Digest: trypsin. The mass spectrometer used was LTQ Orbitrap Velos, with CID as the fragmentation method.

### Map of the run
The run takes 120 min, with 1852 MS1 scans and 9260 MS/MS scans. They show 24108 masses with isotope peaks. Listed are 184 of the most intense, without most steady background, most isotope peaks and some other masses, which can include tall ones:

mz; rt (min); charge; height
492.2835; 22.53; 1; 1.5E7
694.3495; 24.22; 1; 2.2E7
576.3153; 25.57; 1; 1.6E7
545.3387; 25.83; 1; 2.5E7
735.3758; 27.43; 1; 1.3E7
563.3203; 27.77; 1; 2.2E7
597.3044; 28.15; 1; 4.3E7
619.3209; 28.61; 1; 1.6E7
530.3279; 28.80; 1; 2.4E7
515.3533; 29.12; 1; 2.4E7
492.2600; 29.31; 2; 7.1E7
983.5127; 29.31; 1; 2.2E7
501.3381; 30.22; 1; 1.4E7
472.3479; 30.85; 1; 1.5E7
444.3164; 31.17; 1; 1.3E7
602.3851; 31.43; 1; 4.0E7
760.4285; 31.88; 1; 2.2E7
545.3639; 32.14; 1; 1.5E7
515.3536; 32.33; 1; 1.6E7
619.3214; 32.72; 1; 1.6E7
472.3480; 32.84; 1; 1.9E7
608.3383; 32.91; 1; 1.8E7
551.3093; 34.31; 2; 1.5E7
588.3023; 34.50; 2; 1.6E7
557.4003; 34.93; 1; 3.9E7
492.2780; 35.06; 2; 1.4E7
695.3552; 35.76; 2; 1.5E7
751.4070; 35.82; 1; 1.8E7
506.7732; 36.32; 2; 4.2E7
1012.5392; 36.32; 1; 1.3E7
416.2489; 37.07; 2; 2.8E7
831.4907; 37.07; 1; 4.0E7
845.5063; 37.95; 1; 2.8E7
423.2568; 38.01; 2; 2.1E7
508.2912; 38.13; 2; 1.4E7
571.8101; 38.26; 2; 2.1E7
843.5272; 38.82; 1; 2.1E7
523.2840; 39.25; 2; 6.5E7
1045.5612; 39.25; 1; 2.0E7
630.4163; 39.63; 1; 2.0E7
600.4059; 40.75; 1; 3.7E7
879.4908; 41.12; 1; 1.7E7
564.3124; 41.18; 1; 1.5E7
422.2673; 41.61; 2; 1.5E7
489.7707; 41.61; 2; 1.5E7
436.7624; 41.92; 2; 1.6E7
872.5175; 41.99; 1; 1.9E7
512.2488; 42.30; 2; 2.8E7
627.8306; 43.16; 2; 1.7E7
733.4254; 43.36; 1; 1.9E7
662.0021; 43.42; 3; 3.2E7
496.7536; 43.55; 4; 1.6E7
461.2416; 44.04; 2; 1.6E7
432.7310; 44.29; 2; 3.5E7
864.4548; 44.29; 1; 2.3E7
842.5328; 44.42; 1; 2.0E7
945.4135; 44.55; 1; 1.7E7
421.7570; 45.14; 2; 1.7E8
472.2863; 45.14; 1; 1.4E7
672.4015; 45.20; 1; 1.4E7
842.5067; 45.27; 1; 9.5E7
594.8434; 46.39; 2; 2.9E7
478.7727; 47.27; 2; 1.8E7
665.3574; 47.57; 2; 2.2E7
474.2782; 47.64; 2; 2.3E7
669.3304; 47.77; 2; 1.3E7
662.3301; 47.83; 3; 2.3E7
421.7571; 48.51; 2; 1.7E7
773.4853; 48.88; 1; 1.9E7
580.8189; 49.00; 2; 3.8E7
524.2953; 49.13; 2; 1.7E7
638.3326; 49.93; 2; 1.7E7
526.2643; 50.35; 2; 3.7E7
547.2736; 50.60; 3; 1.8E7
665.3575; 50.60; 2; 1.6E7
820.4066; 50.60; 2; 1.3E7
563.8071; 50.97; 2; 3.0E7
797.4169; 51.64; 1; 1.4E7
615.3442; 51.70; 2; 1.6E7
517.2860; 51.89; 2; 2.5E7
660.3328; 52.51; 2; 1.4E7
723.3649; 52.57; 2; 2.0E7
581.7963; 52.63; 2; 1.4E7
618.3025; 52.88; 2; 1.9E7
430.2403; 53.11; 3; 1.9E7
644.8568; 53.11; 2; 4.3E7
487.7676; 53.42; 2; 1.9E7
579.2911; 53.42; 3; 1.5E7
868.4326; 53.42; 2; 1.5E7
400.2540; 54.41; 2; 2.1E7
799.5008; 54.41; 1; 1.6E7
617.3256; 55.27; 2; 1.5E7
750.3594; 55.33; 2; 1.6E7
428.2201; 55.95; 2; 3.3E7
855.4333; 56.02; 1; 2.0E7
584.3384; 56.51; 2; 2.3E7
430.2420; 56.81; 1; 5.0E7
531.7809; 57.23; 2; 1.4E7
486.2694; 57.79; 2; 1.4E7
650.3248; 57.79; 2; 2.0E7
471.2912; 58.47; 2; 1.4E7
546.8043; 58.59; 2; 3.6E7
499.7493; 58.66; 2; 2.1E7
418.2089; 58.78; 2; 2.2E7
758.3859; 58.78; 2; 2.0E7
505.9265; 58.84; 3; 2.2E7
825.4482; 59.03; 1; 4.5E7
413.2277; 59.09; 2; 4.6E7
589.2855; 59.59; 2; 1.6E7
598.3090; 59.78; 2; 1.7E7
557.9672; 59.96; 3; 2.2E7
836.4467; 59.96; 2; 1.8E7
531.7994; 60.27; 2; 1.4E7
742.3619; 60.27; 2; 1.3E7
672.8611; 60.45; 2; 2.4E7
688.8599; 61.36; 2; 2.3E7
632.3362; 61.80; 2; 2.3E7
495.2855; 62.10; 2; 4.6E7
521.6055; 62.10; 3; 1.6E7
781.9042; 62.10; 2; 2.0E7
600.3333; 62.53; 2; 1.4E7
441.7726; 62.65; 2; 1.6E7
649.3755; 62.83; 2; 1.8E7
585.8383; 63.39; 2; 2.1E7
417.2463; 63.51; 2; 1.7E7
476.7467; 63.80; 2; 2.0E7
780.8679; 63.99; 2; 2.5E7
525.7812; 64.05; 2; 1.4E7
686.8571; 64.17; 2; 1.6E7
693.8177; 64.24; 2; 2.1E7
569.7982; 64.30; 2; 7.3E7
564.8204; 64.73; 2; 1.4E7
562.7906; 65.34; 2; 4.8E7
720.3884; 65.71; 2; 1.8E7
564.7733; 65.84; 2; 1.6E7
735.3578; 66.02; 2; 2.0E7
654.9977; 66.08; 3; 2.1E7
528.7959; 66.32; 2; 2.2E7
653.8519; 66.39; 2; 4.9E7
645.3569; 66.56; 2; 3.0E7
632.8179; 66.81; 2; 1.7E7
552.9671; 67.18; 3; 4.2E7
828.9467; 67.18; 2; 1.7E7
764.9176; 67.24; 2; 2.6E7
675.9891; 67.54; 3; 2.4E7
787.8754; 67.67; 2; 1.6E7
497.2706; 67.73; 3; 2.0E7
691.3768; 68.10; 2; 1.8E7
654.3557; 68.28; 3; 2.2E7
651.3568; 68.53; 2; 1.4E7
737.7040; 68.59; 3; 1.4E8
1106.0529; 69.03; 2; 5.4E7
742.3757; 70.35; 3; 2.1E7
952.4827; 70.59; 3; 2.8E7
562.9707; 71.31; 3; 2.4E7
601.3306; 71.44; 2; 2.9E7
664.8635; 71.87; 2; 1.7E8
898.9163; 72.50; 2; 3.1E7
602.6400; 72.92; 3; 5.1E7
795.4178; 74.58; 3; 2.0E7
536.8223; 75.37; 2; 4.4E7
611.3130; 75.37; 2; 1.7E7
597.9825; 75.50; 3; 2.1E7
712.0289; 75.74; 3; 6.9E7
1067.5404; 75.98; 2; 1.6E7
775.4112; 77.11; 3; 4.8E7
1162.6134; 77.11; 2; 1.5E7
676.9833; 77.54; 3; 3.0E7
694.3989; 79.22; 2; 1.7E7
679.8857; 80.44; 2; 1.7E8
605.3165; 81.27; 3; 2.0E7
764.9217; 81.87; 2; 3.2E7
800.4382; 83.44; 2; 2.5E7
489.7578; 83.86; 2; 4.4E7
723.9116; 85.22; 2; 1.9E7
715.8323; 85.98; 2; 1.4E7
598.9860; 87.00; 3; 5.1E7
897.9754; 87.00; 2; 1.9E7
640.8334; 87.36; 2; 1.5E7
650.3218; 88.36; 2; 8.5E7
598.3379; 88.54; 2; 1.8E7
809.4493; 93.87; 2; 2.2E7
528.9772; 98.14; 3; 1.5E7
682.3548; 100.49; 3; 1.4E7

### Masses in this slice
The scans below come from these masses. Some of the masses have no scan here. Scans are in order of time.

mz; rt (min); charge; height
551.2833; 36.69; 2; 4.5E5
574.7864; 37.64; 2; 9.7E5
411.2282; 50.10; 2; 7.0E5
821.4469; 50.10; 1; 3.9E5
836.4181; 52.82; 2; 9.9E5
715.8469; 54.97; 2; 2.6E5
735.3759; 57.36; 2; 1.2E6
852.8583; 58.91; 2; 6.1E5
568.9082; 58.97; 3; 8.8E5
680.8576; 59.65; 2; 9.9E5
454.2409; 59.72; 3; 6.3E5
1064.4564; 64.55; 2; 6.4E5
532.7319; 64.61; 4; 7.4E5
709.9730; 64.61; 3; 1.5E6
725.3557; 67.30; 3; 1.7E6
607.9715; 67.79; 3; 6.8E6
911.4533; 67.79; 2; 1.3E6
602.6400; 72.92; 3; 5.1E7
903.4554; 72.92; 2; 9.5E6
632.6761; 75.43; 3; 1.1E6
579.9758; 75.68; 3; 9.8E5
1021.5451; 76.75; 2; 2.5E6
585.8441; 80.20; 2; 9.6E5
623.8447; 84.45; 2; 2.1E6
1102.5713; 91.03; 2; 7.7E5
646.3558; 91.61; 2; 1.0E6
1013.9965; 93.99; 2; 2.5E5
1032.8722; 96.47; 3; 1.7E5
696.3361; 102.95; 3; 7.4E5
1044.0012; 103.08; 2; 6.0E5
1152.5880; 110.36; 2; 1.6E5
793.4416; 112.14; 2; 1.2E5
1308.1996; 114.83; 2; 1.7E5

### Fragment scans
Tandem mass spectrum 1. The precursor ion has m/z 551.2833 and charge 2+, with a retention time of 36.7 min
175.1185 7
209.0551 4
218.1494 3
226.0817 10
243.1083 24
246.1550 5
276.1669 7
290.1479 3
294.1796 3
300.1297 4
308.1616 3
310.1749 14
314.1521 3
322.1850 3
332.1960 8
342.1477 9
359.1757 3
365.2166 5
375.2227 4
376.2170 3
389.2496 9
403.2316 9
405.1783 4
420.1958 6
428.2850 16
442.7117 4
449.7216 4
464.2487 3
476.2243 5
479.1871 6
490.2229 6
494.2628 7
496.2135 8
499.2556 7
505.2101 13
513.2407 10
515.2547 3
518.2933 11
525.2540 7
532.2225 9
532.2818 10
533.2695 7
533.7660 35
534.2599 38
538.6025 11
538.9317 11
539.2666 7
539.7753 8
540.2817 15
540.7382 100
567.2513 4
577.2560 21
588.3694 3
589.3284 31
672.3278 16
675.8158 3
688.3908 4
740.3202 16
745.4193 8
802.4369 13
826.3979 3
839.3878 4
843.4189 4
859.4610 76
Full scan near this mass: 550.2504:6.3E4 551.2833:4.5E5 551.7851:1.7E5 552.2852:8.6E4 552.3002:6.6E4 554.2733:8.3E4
Peak labels: 175.1185 is y1 | 226.0817 is b2-NH3 | 243.1083 is b2 | 276.1669 is y2 | 300.1297 is b3 | 389.2496 is y3 | 494.2628 is y10++ | 496.2135 is b6-NH3 | 513.2407 is b6 | 518.2933 is y4 | 567.2513 is b7-NH3 | 589.3284 is y5 | 688.3908 is y6 | 745.4193 is y7 | 802.4369 is y8 | 826.3979 is b9 | 859.4610 is y9
Best match: NQGGGVAEITR
Confidence: confident, 99%
Alternative assignments: n/a

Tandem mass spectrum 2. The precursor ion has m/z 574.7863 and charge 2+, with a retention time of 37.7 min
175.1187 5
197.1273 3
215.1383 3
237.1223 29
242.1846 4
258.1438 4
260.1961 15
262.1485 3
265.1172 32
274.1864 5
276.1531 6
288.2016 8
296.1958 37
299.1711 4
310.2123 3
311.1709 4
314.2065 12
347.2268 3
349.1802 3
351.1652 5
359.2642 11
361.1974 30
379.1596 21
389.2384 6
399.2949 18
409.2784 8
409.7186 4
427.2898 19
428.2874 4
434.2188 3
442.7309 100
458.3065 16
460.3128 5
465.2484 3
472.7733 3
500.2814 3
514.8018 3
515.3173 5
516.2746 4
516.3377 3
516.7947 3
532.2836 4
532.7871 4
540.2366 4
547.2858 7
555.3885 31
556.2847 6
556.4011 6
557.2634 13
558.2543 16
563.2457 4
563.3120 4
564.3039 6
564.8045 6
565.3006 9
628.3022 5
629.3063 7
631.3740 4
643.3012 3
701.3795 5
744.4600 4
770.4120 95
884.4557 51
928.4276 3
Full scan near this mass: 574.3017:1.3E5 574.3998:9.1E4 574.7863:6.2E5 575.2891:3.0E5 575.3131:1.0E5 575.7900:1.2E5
Peak labels: 175.1187 is y1 | 197.1273 is internal PV | 237.1223 is a2 | 262.1485 is y2 | 265.1172 is b2 | 311.1709 is internal NPV | 349.1802 is y3 | 351.1652 is a3 | 379.1596 is b3 | 434.2188 is y8-NH3++ | 442.7309 is y8++ | 556.2847 is y5-H2O | 558.2543 is b5-NH3 | 770.4120 is y7 | 884.4557 is y8
Best match: TYNPVPQSSR
Confidence: fairly confident, 95%
Alternative assignments: n/a

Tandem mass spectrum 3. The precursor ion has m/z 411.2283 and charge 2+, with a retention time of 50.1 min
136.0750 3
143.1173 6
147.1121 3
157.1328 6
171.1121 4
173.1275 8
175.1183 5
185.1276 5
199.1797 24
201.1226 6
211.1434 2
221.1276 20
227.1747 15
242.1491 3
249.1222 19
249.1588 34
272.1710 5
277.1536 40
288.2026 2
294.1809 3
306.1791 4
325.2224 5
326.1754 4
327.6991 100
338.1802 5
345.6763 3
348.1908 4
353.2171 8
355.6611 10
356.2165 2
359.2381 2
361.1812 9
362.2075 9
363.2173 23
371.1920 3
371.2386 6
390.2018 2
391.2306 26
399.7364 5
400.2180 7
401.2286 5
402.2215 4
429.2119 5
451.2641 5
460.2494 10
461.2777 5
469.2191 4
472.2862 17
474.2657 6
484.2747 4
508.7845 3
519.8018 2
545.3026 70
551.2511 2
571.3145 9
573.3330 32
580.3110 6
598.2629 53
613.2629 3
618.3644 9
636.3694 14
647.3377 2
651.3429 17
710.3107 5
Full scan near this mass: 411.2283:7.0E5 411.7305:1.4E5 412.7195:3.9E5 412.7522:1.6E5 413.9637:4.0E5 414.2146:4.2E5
Peak labels: 136.0750 is imm Y | 175.1183 is y1 | 249.1588 is a2 | 277.1536 is b2 | 288.2026 is y2 | 348.1908 is b3 | 359.2381 is y3 | 371.1920 is internal LADA | 402.2215 is prec-H2O++ | 474.2657 is y4 | 545.3026 is y5 | 647.3377 is b6
Best match: YLADALR
Confidence: fairly confident, 95%
Alternative assignments: n/a

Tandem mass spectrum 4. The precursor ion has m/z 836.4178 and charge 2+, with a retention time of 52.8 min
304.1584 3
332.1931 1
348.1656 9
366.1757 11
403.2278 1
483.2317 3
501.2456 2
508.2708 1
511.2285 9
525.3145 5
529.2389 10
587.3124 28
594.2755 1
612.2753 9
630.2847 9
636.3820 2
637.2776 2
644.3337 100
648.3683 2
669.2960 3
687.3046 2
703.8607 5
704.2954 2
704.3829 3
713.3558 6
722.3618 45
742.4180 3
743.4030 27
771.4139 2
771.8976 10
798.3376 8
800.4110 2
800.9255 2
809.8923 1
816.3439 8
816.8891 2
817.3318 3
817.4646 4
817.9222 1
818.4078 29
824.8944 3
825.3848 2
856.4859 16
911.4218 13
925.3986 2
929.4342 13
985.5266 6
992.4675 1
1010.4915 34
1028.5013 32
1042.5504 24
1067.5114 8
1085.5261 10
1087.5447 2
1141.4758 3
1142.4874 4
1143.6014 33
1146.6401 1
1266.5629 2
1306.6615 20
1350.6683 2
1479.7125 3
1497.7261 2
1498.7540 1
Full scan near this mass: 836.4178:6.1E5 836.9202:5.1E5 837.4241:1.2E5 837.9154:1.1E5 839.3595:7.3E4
Peak labels: 304.1584 is y2 | 348.1656 is b3-H2O | 366.1757 is b3 | 403.2278 is y3 | 501.2456 is a4 | 511.2285 is b4-H2O | 529.2389 is b4 | 587.3124 is y5 | 612.2753 is b5-H2O | 630.2847 is b5 | 644.3337 is y6 | 669.2960 is b6-H2O | 687.3046 is b6 | 713.3558 is y13-H2O++ | 722.3618 is y13++ | 743.4030 is y7 | 771.8976 is y14++ | 798.3376 is b7-H2O | 816.3439 is b7 | 856.4859 is y8 | 911.4218 is b8-H2O | 929.4342 is b8 | 985.5266 is y9 | 1010.4915 is b9-H2O | 1028.5013 is b9 | 1042.5504 is y10 | 1067.5114 is b10-H2O | 1085.5261 is b10 | 1143.6014 is y11 | 1306.6615 is y12 | 1350.6683 is b13-H2O | 1479.7125 is b14-H2O | 1497.7261 is b14
Best match: EVHYTGELVGPSVER
Confidence: confident, 99%
Alternative assignments: n/a

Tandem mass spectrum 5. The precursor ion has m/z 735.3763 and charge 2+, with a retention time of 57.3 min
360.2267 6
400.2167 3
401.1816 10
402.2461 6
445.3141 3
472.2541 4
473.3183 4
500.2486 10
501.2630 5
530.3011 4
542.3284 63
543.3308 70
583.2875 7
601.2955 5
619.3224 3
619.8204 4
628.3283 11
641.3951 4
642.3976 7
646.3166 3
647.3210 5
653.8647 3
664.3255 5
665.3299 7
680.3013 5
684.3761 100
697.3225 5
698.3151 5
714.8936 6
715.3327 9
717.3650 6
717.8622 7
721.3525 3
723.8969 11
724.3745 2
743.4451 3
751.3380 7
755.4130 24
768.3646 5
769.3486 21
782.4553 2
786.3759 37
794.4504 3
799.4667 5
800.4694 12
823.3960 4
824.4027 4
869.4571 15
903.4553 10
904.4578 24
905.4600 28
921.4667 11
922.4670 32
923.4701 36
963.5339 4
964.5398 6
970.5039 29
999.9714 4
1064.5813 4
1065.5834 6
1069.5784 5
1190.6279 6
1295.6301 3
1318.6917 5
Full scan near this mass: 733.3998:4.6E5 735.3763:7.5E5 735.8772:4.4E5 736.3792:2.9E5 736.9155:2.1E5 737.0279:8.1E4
Peak labels: 401.1816 is b3 | 402.2461 is y4 | 472.2541 is a4 | 500.2486 is b4 | 530.3011 is y6 | 583.2875 is b5-H2O | 601.2955 is b5 | 619.3224 is y13-H2O++ | 619.8204 is y13-NH3++ | 628.3283 is y13++ | 684.3761 is y8 | 697.3225 is b6-H2O | 698.3151 is b6-NH3 | 715.3327 is b6 | 755.4130 is y9 | 768.3646 is b7-H2O | 769.3486 is b7-NH3 | 786.3759 is b7 | 869.4571 is y10 | 970.5039 is y11 | 1069.5784 is y12 | 1295.6301 is b14
Best match: VDWVTNAPGGAGAVR
Confidence: confident, 99%
Alternative assignments: n/a

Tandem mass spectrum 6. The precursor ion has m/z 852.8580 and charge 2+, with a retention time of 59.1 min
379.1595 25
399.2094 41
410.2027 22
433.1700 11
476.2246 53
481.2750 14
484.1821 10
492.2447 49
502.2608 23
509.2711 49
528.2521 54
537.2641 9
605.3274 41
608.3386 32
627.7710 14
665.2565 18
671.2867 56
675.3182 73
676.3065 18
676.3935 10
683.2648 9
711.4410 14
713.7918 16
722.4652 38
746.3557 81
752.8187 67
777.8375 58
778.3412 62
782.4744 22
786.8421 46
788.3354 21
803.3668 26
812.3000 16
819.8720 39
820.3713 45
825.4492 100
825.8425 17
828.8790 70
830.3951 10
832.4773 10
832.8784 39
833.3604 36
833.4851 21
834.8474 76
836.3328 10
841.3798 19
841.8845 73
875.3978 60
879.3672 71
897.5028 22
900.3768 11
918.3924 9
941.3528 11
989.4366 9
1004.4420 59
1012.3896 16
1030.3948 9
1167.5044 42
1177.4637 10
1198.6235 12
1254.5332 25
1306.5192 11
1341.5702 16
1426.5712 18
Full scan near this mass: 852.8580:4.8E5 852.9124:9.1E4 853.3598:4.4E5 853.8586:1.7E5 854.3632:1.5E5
Peak labels: 399.2094 is y3 | 433.1700 is b4-H2O | 528.2521 is y4 | 627.7710 is y10++ | 671.2867 is y11++ | 675.3182 is y5 | 683.2648 is b6-H2O | 746.3557 is y6 | 752.8187 is y12++ | 788.3354 is y13++ | 812.3000 is b7-H2O | 875.3978 is y7 | 941.3528 is b8-H2O | 1004.4420 is y8 | 1012.3896 is b9-H2O | 1030.3948 is b9 | 1167.5044 is y9 | 1177.4637 is b10 | 1254.5332 is y10 | 1341.5702 is y11
Best match: EAYSSYQ[Deamidated]EAFQ[Deamidated]SHR
Confidence: confident, 99%
Alternative assignments: n/a

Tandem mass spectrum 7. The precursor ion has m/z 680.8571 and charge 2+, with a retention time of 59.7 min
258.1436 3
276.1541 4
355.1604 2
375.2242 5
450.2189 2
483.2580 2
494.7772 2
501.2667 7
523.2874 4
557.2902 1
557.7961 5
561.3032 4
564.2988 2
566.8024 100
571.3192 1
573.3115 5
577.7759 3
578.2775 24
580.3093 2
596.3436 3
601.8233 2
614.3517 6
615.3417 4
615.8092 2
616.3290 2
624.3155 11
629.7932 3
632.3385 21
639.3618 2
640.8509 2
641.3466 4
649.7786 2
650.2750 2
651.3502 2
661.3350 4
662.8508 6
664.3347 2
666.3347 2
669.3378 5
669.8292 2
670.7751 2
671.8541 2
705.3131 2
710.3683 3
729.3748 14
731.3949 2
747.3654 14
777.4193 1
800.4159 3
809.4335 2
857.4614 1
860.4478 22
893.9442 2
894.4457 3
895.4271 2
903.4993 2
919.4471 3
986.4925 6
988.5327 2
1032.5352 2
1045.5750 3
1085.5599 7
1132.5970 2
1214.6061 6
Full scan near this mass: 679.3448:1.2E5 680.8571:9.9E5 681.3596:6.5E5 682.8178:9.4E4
Peak labels: 258.1436 is y2-H2O | 276.1541 is y2 | 355.1604 is b4-H2O | 375.2242 is y3 | 483.2580 is b5-H2O | 494.7772 is y8++ | 501.2667 is b5 | 523.2874 is y9++ | 557.7961 is y10-H2O++ | 561.3032 is y4 | 566.8024 is y10++ | 596.3436 is b6-H2O | 614.3517 is b6 | 615.8092 is y11-NH3++ | 624.3155 is y11++ | 632.3385 is y5 | 671.8541 is prec-H2O++ | 729.3748 is b7 | 747.3654 is y6 | 800.4159 is b8 | 860.4478 is y7 | 986.4925 is b9 | 988.5327 is y8 | 1045.5750 is y9 | 1085.5599 is b10 | 1132.5970 is y10 | 1214.6061 is b11
Best match: LDSGKLDAWVEK
Confidence: confident, 99%
Alternative assignments: n/a

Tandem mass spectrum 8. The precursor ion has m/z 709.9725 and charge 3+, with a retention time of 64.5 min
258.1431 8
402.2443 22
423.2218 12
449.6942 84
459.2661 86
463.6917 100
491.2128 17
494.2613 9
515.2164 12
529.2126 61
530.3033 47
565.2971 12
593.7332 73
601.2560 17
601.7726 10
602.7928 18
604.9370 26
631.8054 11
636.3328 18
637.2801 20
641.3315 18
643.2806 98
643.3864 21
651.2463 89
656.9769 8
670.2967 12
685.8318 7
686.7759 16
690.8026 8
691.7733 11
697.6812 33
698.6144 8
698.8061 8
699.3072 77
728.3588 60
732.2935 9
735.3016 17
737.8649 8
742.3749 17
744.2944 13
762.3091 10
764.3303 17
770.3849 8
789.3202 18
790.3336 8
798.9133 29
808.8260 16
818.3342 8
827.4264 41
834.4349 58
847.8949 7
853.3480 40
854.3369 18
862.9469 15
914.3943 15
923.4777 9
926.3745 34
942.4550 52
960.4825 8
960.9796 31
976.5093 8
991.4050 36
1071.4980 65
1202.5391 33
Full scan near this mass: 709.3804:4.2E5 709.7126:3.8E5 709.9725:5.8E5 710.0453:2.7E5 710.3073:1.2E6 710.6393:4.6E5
Peak labels: 258.1431 is y2-H2O | 423.2218 is y3 | 463.6917 is b8++ | 494.2613 is y4 | 529.2126 is b9++ | 593.7332 is b10++ | 601.2560 is b5 | 601.7726 is y10++ | 604.9370 is y15+++ | 641.3315 is y5 | 643.2806 is y16+++ | 651.2463 is b11++ | 670.2967 is y11++ | 691.7733 is b12-H2O++ | 698.8061 is y12++ | 728.3588 is y6 | 732.2935 is b6 | 744.2944 is b13++ | 764.3303 is y13++ | 789.3202 is b7 | 808.8260 is b14-H2O++ | 827.4264 is y7 | 853.3480 is b15++ | 926.3745 is b8 | 942.4550 is y8 | 991.4050 is b17++ | 1071.4980 is y9 | 1202.5391 is y10
Best match: AEDRQ[Deamidated]MGHMEDVSFAFEK
Confidence: fairly confident, 95%
Alternative assignments: n/a

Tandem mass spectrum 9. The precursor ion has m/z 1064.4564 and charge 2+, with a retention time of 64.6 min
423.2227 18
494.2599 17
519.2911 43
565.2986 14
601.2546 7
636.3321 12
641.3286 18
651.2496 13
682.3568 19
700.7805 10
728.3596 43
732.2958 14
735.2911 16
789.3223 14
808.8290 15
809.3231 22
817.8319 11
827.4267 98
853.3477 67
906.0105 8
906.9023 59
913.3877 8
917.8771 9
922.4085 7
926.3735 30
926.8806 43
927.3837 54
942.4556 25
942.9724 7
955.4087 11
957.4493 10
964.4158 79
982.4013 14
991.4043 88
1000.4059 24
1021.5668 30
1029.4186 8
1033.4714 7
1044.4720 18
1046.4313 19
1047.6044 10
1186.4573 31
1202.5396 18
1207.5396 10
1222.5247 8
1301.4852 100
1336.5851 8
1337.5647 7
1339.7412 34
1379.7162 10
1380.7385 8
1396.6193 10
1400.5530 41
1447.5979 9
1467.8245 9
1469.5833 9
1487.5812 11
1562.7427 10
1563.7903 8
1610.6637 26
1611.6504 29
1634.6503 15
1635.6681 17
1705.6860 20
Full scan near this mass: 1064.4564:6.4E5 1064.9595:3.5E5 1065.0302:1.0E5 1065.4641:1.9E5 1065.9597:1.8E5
Same neutral mass as scan 8, at another charge and at about the same time. Recurring here: that scan's b17++, y3, y4, y5, y6, y7, y8 and y10.
Peak labels: 423.2227 is y3 | 494.2599 is y4 | 601.2546 is b5 | 641.3286 is y5 | 651.2496 is b11++ | 700.7805 is b12++ | 728.3596 is y6 | 732.2958 is b6 | 735.2911 is b13-H2O++ | 789.3223 is b7 | 808.8290 is b14-H2O++ | 809.3231 is b14-NH3++ | 817.8319 is b14++ | 827.4267 is y7 | 853.3477 is b15++ | 906.9023 is y15++ | 917.8771 is b16-H2O++ | 926.3735 is b8 | 926.8806 is b16++ | 927.3837 is b16++ iso1 | 942.4556 is y8 | 955.4087 is y16-H2O++ | 964.4158 is y16++ | 982.4013 is b17-H2O++ | 991.4043 is b17++ | 1186.4573 is b10 | 1202.5396 is y10 | 1301.4852 is b11 | 1396.6193 is y12 | 1400.5530 is b12 | 1469.5833 is b13-H2O | 1487.5812 is b13 | 1634.6503 is b14 | 1705.6860 is b15
Best match: AEDRQ[Deamidated]MGHMEDVSFAFEK
Confidence: confident, 99%
Alternative assignments: n/a

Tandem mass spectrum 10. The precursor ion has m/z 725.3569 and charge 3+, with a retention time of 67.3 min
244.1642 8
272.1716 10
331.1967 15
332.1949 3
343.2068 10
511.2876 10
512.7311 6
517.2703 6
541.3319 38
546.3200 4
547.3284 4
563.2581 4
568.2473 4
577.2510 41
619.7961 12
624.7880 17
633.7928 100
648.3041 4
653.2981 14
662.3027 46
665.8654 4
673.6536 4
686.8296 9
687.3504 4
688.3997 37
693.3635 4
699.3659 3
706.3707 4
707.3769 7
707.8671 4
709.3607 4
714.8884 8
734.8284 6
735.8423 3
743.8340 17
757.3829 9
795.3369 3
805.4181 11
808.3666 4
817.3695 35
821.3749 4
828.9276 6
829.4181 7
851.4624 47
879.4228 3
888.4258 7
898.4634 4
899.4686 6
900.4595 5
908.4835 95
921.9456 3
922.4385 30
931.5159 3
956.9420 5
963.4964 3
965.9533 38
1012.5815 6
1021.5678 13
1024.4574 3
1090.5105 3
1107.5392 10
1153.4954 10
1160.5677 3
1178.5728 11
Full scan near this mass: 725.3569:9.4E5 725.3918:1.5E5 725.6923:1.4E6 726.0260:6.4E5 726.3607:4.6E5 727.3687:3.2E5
Peak labels: 244.1642 is y2 | 331.1967 is y3 | 511.2876 is y9++ | 512.7311 is b10++ | 541.3319 is y5 | 568.2473 is b11-H2O++ | 577.2510 is b11++ | 624.7880 is b12-H2O++ | 633.7928 is b12++ | 653.2981 is b13-H2O++ | 662.3027 is b13++ | 688.3997 is y6 | 734.8284 is b14-H2O++ | 743.8340 is b14++ | 808.3666 is b15-H2O++ | 817.3695 is b15++ | 851.4624 is y7 | 908.4835 is y8 | 922.4385 is b17++ | 956.9420 is b18-H2O++ | 965.9533 is b18++ | 1021.5678 is y9 | 1024.4574 is b10 | 1153.4954 is b11
Best match: TSEKEGYSAAQ[Deamidated]IGYFPISPK
Confidence: fairly confident, 90%
Alternative assignments: n/a

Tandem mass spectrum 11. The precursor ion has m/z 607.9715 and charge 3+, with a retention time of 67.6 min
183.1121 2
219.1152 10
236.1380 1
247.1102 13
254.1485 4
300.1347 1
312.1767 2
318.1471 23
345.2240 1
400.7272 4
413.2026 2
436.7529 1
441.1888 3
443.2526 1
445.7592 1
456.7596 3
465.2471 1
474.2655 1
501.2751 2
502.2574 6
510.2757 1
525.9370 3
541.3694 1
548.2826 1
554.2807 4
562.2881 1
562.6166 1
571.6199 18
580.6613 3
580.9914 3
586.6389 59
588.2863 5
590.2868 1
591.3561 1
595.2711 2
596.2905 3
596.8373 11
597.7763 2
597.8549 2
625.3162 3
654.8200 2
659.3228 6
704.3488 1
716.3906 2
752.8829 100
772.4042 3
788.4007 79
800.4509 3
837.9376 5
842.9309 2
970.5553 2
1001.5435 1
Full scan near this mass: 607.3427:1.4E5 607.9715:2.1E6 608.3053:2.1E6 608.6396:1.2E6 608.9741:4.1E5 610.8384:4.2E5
Peak labels: 183.1121 is b2-CH4SO | 219.1152 is a2 | 247.1102 is b2 | 254.1485 is b3-CH4SO | 300.1347 is b3-H2O | 318.1471 is b3 | 502.2574 is y13+++ | 525.9370 is y14+++ | 586.6389 is prec-CH4SO+++ | 654.8200 is y11++ | 752.8829 is y13++ | 788.4007 is y14++ | 837.9376 is y15++
Best match: M[Oxidation]VAPVVDELAEEYKGR
Confidence: fairly confident, 90%
Alternative assignments: n/a

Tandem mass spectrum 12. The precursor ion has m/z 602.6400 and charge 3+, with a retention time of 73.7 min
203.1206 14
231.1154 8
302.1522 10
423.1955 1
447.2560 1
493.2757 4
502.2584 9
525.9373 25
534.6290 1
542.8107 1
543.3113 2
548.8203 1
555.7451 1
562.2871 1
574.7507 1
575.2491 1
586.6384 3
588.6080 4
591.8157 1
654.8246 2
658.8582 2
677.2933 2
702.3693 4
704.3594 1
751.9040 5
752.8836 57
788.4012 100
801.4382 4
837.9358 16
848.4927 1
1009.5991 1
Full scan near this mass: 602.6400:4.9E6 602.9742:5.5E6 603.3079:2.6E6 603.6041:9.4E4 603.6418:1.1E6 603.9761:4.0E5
Against scan 11, this peptide measures about 15.99 Da lighter. Recurring here: that scan's y11++, y13++, y13+++, y14++, y14+++ and y15++. Moved by the same mass: scan 11's b2 to 231.1154, b3 to 302.1522.
Peak labels: 203.1206 is a2 | 231.1154 is b2 | 302.1522 is b3 | 502.2584 is y13+++ | 525.9373 is y14+++ | 654.8246 is y11++ | 704.3594 is y12++ | 752.8836 is y13++ | 788.4012 is y14++ | 837.9358 is y15++
Best match: MVAPVVDELAEEYKGR
Confidence: fairly confident, 90%
Alternative assignments: n/a

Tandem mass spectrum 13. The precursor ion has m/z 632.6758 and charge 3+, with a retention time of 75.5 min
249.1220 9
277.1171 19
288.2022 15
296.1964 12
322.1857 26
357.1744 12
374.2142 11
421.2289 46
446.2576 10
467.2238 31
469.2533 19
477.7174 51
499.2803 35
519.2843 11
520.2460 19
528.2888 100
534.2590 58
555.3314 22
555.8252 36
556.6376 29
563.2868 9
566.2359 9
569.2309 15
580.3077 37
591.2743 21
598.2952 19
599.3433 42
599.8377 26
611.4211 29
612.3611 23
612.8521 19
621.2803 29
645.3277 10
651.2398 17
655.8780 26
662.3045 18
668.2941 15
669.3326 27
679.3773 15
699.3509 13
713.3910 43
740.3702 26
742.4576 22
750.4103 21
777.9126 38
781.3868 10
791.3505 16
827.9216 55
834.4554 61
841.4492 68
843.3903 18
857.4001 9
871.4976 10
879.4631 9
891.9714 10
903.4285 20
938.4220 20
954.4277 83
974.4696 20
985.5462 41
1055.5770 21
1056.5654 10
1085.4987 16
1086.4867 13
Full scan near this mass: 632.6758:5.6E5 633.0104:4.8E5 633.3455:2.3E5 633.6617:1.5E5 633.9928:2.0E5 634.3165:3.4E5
Peak labels: 374.2142 is y4 | 421.2289 is y9++ | 499.2803 is y10++ | 519.2843 is b9-H2O++ | 528.2888 is b9++ | 555.8252 is y11++ | 556.6376 is y16+++ | 599.3433 is y12++ | 645.3277 is y7 | 655.8780 is y13++ | 699.3509 is b6 | 713.3910 is y14++ | 777.9126 is y15++ | 834.4554 is y16++ | 841.4492 is y9 | 891.9714 is y17++ | 1055.5770 is b9
Best match: LDLEDLSLRPVAAEGAAR
Confidence: confident, 99%
Alternative assignments: n/a

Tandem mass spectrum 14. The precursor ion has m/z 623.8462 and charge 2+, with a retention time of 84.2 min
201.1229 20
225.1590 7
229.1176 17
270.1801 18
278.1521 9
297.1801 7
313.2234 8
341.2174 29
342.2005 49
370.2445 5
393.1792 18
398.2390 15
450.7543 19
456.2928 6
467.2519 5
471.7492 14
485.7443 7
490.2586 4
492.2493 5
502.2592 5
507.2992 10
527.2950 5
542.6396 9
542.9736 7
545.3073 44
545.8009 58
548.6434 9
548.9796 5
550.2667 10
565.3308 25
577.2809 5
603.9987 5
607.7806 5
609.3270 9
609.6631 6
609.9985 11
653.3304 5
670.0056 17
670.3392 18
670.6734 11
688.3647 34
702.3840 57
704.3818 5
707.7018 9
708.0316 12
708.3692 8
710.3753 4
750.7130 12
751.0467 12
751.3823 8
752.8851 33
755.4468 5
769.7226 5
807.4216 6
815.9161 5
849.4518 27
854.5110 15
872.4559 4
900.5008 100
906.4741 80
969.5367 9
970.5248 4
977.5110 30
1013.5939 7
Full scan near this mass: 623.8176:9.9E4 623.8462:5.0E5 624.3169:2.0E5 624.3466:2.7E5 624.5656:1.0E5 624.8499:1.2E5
Peak labels: 270.1801 is b3 | 278.1521 is y2 | 313.2234 is a4 | 341.2174 is b4 | 370.2445 is a5 | 393.1792 is y3 | 398.2390 is b5 | 492.2493 is y4 | 527.2950 is b6-H2O | 545.3073 is b6 | 545.8009 is y10++ | 702.3840 is y6 | 755.4468 is b8 | 849.4518 is y7 | 854.5110 is b9 | 906.4741 is y8 | 969.5367 is b10 | 977.5110 is y9
Best match: GVLAGFPIVDMK
Confidence: confident, 99%
Alternative assignments: n/a

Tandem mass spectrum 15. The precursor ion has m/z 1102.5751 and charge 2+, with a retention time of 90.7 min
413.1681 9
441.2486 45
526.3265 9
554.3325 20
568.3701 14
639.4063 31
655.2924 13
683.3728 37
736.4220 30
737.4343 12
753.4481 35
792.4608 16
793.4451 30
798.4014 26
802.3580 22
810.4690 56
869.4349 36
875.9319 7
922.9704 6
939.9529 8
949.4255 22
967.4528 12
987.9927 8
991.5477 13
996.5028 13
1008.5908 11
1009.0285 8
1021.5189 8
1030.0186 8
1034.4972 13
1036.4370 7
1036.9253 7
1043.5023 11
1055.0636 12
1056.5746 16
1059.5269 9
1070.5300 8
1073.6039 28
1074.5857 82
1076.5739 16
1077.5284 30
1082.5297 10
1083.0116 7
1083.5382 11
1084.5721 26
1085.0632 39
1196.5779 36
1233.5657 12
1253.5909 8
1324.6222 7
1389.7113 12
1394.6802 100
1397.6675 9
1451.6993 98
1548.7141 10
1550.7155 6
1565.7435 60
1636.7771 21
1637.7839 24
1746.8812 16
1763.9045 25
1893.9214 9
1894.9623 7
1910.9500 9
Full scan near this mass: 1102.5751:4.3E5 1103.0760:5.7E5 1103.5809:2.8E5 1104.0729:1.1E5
Peak labels: none
Best match: no reliable match

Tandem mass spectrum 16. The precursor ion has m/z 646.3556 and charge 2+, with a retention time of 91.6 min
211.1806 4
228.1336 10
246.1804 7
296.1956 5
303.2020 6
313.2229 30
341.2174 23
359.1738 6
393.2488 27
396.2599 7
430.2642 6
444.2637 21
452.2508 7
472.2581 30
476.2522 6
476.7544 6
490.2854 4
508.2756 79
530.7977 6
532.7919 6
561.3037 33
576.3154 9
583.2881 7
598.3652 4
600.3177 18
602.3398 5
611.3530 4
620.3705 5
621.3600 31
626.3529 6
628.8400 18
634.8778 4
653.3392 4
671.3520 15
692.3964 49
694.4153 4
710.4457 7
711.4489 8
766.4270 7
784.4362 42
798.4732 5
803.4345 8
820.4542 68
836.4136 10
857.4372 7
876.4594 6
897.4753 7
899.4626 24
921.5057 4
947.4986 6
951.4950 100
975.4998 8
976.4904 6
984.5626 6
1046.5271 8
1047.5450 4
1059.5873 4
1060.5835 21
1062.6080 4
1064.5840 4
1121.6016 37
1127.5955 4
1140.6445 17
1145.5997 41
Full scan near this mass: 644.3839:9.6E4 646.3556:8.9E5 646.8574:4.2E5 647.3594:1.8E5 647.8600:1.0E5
Peak labels: 228.1336 is b3 | 246.1804 is y2 | 313.2229 is a4 | 341.2174 is b4 | 393.2488 is y3 | 444.2637 is a5 | 472.2581 is b5 | 476.2522 is y8++ | 476.7544 is y8++ iso1 | 508.2756 is y4 | 532.7919 is y9++ | 561.3037 is y10++ | 583.2881 is b6-NH3 | 600.3177 is b6 | 621.3600 is y5 | 653.3392 is b7-H2O | 671.3520 is b7 | 692.3964 is y6 | 766.4270 is b8-H2O | 784.4362 is b8 | 803.4345 is y7-NH3 | 820.4542 is y7 | 899.4626 is b9 | 951.4950 is y8 | 1046.5271 is b10 | 1047.5450 is y9-NH3 | 1064.5840 is y9 | 1121.6016 is y10 | 1127.5955 is b11-H2O | 1145.5997 is b11
Best match: GIGLMQAIDFVK
Confidence: fairly confident, 95%
Alternative assignments: n/a

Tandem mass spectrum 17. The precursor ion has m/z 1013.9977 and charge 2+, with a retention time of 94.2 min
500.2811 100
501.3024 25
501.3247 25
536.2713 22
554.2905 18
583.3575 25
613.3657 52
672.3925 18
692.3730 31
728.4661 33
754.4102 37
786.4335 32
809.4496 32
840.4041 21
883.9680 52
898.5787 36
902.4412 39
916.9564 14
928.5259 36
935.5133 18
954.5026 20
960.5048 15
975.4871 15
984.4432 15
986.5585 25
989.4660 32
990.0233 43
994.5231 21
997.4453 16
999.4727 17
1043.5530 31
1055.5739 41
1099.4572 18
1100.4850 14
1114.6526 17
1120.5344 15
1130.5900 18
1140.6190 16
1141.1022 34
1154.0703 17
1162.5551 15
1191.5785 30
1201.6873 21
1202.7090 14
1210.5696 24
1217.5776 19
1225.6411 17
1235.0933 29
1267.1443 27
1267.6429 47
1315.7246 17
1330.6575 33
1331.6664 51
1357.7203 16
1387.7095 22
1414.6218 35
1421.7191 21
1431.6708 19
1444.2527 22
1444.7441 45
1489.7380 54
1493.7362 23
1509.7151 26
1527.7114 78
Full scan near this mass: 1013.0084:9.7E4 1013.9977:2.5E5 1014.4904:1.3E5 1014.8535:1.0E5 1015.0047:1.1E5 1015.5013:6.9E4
Peak labels: 500.2811 is y4 | 613.3657 is y5 | 840.4041 is y14++ | 928.5259 is y8 | 984.4432 is b8 | 1043.5530 is y9 | 1099.4572 is b9 | 1330.6575 is y12 | 1331.6664 is y12 iso1 | 1414.6218 is b12 | 1493.7362 is y13 | 1509.7151 is b13-H2O | 1527.7114 is b13
Best match: YLAWYGTEDPAFIPDLR
Confidence: fairly confident, 90%
Alternative assignments: n/a

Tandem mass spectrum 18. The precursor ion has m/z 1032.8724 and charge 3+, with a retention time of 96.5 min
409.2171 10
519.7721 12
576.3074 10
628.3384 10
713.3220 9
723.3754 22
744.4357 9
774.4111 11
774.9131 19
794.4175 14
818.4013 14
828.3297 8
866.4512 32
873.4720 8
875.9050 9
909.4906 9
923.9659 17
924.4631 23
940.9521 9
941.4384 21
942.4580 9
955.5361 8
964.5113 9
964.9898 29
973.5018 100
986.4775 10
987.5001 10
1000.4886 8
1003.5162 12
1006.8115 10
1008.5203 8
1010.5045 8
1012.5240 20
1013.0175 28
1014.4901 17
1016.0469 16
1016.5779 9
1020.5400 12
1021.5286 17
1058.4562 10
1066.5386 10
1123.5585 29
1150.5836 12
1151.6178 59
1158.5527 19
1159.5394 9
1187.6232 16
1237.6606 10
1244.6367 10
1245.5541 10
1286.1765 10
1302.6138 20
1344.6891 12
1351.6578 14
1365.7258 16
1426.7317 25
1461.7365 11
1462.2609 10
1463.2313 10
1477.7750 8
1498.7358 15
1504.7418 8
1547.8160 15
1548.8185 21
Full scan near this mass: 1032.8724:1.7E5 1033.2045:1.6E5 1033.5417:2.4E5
Peak labels: 409.2171 is y3 | 519.7721 is y9++ | 576.3074 is y10++ | 723.3754 is y6 | 794.4175 is y7 | 866.4512 is b16++ | 923.9659 is b17++ | 924.4631 is y8-NH3 | 964.5113 is b18-H2O++ | 964.9898 is b18-NH3++ | 973.5018 is b18++ | 1016.0469 is y18++ | 1020.5400 is y9-H2O | 1066.5386 is b10 | 1151.6178 is y10 | 1187.6232 is b22++ | 1244.6367 is b12-H2O | 1286.1765 is b24-H2O++ | 1344.6891 is b25++ | 1365.7258 is y12 | 1461.7365 is b27++
Best match: DGQIIGNPDRPVIENLDVLPFASQVYAR
Confidence: fairly confident, 90%
Alternative assignments: n/a

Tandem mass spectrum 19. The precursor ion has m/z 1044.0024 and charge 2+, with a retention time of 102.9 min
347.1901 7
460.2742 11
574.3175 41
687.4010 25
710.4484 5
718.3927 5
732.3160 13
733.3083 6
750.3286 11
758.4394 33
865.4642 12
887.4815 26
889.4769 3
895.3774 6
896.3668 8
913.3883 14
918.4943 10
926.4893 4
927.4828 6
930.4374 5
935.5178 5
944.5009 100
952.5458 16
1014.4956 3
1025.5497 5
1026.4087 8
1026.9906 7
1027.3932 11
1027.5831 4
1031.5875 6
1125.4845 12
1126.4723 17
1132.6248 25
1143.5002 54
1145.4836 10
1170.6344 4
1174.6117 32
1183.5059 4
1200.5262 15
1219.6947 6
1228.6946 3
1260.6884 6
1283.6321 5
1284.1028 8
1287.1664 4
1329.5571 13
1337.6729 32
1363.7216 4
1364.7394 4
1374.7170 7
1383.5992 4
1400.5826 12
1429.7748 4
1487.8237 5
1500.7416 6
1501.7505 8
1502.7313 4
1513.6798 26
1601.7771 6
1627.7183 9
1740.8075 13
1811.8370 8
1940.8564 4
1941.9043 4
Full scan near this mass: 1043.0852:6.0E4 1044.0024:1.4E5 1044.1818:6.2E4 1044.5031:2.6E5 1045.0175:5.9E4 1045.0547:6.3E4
Peak labels: 347.1901 is y3 | 460.2742 is y4 | 574.3175 is y5 | 687.4010 is y6 | 732.3160 is b6-H2O | 733.3083 is b6-NH3 | 750.3286 is b6 | 758.4394 is y7 | 887.4815 is y8 | 895.3774 is b7-H2O | 896.3668 is b7-NH3 | 913.3883 is b7 | 926.4893 is y9-H2O | 927.4828 is y9-NH3 | 930.4374 is y16++ | 944.5009 is y9 | 1025.5497 is y10-H2O | 1026.4087 is b8-H2O | 1027.3932 is b8-NH3 | 1125.4845 is b9-H2O | 1126.4723 is b9-NH3 | 1143.5002 is b9 | 1174.6117 is y11 | 1183.5059 is b10-NH3 | 1200.5262 is b10 | 1329.5571 is b11 | 1337.6729 is y12 | 1400.5826 is b12 | 1500.7416 is y13 | 1501.7505 is y13 iso1 | 1513.6798 is b13 | 1601.7771 is y14 | 1627.7183 is b14 | 1740.8075 is b15 | 1811.8370 is b16
Best match: NIEETYYMVGEALNLAEK
Confidence: confident, 99%
Alternative assignments: n/a

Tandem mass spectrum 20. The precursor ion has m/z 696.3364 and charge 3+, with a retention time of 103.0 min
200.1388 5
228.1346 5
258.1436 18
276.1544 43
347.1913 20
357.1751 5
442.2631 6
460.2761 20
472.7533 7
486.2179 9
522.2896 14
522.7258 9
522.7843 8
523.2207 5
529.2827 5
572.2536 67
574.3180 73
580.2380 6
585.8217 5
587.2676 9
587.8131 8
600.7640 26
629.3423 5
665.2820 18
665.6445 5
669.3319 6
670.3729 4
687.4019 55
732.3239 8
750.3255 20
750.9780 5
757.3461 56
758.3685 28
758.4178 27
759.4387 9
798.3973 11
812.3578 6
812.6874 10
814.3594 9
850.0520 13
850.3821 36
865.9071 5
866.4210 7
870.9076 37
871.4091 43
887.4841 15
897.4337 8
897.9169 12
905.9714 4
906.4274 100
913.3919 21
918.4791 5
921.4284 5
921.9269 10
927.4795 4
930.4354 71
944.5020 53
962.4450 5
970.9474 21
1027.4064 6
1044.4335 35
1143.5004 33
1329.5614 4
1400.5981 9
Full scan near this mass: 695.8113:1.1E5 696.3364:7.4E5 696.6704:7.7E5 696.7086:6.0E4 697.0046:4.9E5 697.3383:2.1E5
Same neutral mass as scan 19, at another charge and at about the same time. Shared peaks include that scan's b12, y3, y4, y5, y6, y8, y9 and y16++.
Peak labels: 200.1388 is a2 | 228.1346 is b2 | 258.1436 is y2-H2O | 276.1544 is y2 | 347.1913 is y3 | 357.1751 is b3 | 442.2631 is y4-H2O | 460.2761 is y4 | 472.7533 is y9++ | 486.2179 is b4 | 522.2896 is y10++ | 574.3180 is y5 | 587.2676 is b5 | 587.8131 is y11++ | 669.3319 is y12++ | 670.3729 is y6-NH3 | 687.4019 is y6 | 732.3239 is b6-H2O | 750.3255 is b6 | 865.9071 is y15++ | 887.4841 is y8 | 913.3919 is b7 | 921.4284 is y16-H2O++ | 921.9269 is y16-NH3++ | 927.4795 is y9-NH3 | 930.4354 is y16++ | 944.5020 is y9 | 1027.4064 is b8-NH3 | 1044.4335 is b8 | 1143.5004 is b9 | 1329.5614 is b11 | 1400.5981 is b12
Best match: NIEETYYMVGEALNLAEK
Confidence: confident, 99%
Alternative assignments: n/a

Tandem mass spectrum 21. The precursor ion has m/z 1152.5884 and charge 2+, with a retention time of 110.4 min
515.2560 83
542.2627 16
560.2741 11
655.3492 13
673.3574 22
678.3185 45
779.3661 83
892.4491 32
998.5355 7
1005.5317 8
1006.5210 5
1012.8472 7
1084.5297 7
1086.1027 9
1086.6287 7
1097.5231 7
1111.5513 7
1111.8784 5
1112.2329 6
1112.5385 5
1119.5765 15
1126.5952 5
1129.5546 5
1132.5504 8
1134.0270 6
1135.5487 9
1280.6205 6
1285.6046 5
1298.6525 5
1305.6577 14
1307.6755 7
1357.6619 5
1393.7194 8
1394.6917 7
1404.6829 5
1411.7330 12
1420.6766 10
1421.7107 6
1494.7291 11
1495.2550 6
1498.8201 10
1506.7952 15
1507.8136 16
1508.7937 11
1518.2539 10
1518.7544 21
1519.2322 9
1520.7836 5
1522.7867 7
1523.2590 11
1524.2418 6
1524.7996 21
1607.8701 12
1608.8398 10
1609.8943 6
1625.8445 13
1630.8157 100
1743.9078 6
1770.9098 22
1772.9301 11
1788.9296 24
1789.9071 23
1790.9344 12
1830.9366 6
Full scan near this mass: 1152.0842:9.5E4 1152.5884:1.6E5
Peak labels: none
Best match: none found

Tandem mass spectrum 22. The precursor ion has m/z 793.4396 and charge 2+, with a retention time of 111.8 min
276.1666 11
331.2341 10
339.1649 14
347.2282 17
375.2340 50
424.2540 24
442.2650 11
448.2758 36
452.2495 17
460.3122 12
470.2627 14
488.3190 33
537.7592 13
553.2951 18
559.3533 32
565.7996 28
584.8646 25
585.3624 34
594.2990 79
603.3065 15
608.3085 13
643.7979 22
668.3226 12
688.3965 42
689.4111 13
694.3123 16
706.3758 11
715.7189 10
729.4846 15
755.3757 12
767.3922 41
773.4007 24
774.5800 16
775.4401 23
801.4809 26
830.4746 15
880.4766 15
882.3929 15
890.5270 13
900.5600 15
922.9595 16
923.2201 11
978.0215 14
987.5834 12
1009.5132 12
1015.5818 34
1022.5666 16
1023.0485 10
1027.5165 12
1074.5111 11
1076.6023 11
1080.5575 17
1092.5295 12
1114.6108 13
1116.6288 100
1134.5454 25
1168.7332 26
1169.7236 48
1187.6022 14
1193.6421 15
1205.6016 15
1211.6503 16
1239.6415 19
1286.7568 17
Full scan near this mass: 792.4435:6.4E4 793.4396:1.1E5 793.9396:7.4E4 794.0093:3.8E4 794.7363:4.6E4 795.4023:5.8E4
Peak labels: 276.1666 is y2 | 339.1649 is b4-H2O | 375.2340 is y3 | 442.2650 is y8-NH3++ | 452.2495 is b5-H2O | 470.2627 is b5 | 488.3190 is y4 | 553.2951 is b6-H2O | 559.3533 is y5 | 668.3226 is b7-H2O | 688.3965 is y6 | 767.3922 is b8-H2O | 801.4809 is y7 | 880.4766 is b9-H2O | 900.5600 is y8 | 1009.5132 is b10-H2O | 1015.5818 is y9 | 1027.5165 is b10 | 1080.5575 is b11-H2O | 1116.6288 is y10 | 1193.6421 is b12-H2O | 1211.6503 is b12
Best match: EGIGITDVLEAIVTR
Confidence: confident, 99%
Alternative assignments: n/a

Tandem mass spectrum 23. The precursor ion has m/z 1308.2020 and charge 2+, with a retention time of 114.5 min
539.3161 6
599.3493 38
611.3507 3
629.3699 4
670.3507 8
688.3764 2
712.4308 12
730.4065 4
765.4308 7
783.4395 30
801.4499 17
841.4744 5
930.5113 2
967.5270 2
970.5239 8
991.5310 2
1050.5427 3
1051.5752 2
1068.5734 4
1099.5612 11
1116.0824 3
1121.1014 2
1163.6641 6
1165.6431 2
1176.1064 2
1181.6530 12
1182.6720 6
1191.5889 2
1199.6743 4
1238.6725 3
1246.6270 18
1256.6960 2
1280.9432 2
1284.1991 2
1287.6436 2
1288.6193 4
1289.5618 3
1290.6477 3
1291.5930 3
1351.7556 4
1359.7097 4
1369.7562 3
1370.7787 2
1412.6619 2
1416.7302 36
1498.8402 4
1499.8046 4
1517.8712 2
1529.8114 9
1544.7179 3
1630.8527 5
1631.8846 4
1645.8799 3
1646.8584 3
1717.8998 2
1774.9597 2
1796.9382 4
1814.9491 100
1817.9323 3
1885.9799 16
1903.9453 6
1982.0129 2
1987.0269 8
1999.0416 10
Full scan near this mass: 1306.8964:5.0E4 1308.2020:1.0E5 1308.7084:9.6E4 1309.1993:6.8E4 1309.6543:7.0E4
Peak labels: 599.3493 is y5 | 611.3507 is b6-H2O | 629.3699 is b6 | 712.4308 is y6 | 730.4065 is b7 | 783.4395 is b8-H2O | 801.4499 is b8 | 841.4744 is y7 | 967.5270 is b10-H2O | 970.5239 is y8 | 1068.5734 is b11-H2O | 1099.5612 is y9 | 1116.0824 is y20++ | 1181.6530 is b12-H2O | 1199.6743 is b12 | 1238.6725 is b13-H2O | 1246.6270 is y10 | 1256.6960 is b13 | 1351.7556 is b14-H2O | 1359.7097 is y11 | 1369.7562 is b14 | 1416.7302 is y12 | 1498.8402 is b15-H2O | 1529.8114 is y13 | 1630.8527 is y14 | 1645.8799 is b16 | 1717.8998 is y15 | 1796.9382 is y16-H2O | 1814.9491 is y16 | 1885.9799 is y17 | 1903.9453 is b18 | 1987.0269 is y18 | 1999.0416 is b19-H2O
Best match: TALVMLTAPSTLGLFEEELPEVVR
Confidence: confident, 99%
Alternative assignments: n/a

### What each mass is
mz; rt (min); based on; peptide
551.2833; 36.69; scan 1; NQGGGVAEITR
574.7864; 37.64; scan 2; TYNPVPQSSR
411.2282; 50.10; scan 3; YLADALR
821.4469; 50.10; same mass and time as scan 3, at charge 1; YLADALR
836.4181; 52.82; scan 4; EVHYTGELVGPSVER
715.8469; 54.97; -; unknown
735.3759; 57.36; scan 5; VDWVTNAPGGAGAVR
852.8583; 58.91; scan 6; EAYSSYQ[Deamidated]EAFQ[Deamidated]SHR
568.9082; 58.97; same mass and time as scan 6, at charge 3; EAYSSYQ[Deamidated]EAFQ[Deamidated]SHR
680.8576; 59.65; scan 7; LDSGKLDAWVEK
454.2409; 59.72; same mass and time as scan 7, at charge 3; LDSGKLDAWVEK
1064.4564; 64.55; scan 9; AEDRQ[Deamidated]MGHMEDVSFAFEK
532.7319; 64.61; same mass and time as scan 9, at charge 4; AEDRQ[Deamidated]MGHMEDVSFAFEK
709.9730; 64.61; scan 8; AEDRQ[Deamidated]MGHMEDVSFAFEK
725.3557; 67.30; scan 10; TSEKEGYSAAQ[Deamidated]IGYFPISPK
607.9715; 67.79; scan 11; M[Oxidation]VAPVVDELAEEYKGR
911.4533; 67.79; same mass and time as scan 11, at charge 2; M[Oxidation]VAPVVDELAEEYKGR
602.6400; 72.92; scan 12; MVAPVVDELAEEYKGR
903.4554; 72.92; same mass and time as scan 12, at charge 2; MVAPVVDELAEEYKGR
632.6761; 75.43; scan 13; LDLEDLSLRPVAAEGAAR
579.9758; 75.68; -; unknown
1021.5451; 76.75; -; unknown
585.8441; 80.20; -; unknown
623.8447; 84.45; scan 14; GVLAGFPIVDMK
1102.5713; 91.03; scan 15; unknown
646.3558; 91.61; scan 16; GIGLMQAIDFVK
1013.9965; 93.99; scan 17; YLAWYGTEDPAFIPDLR
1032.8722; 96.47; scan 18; DGQIIGNPDRPVIENLDVLPFASQVYAR
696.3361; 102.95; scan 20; NIEETYYMVGEALNLAEK
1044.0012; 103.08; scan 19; NIEETYYMVGEALNLAEK
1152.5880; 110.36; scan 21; unknown
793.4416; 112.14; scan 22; EGIGITDVLEAIVTR
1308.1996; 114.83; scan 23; TALVMLTAPSTLGLFEEELPEVVR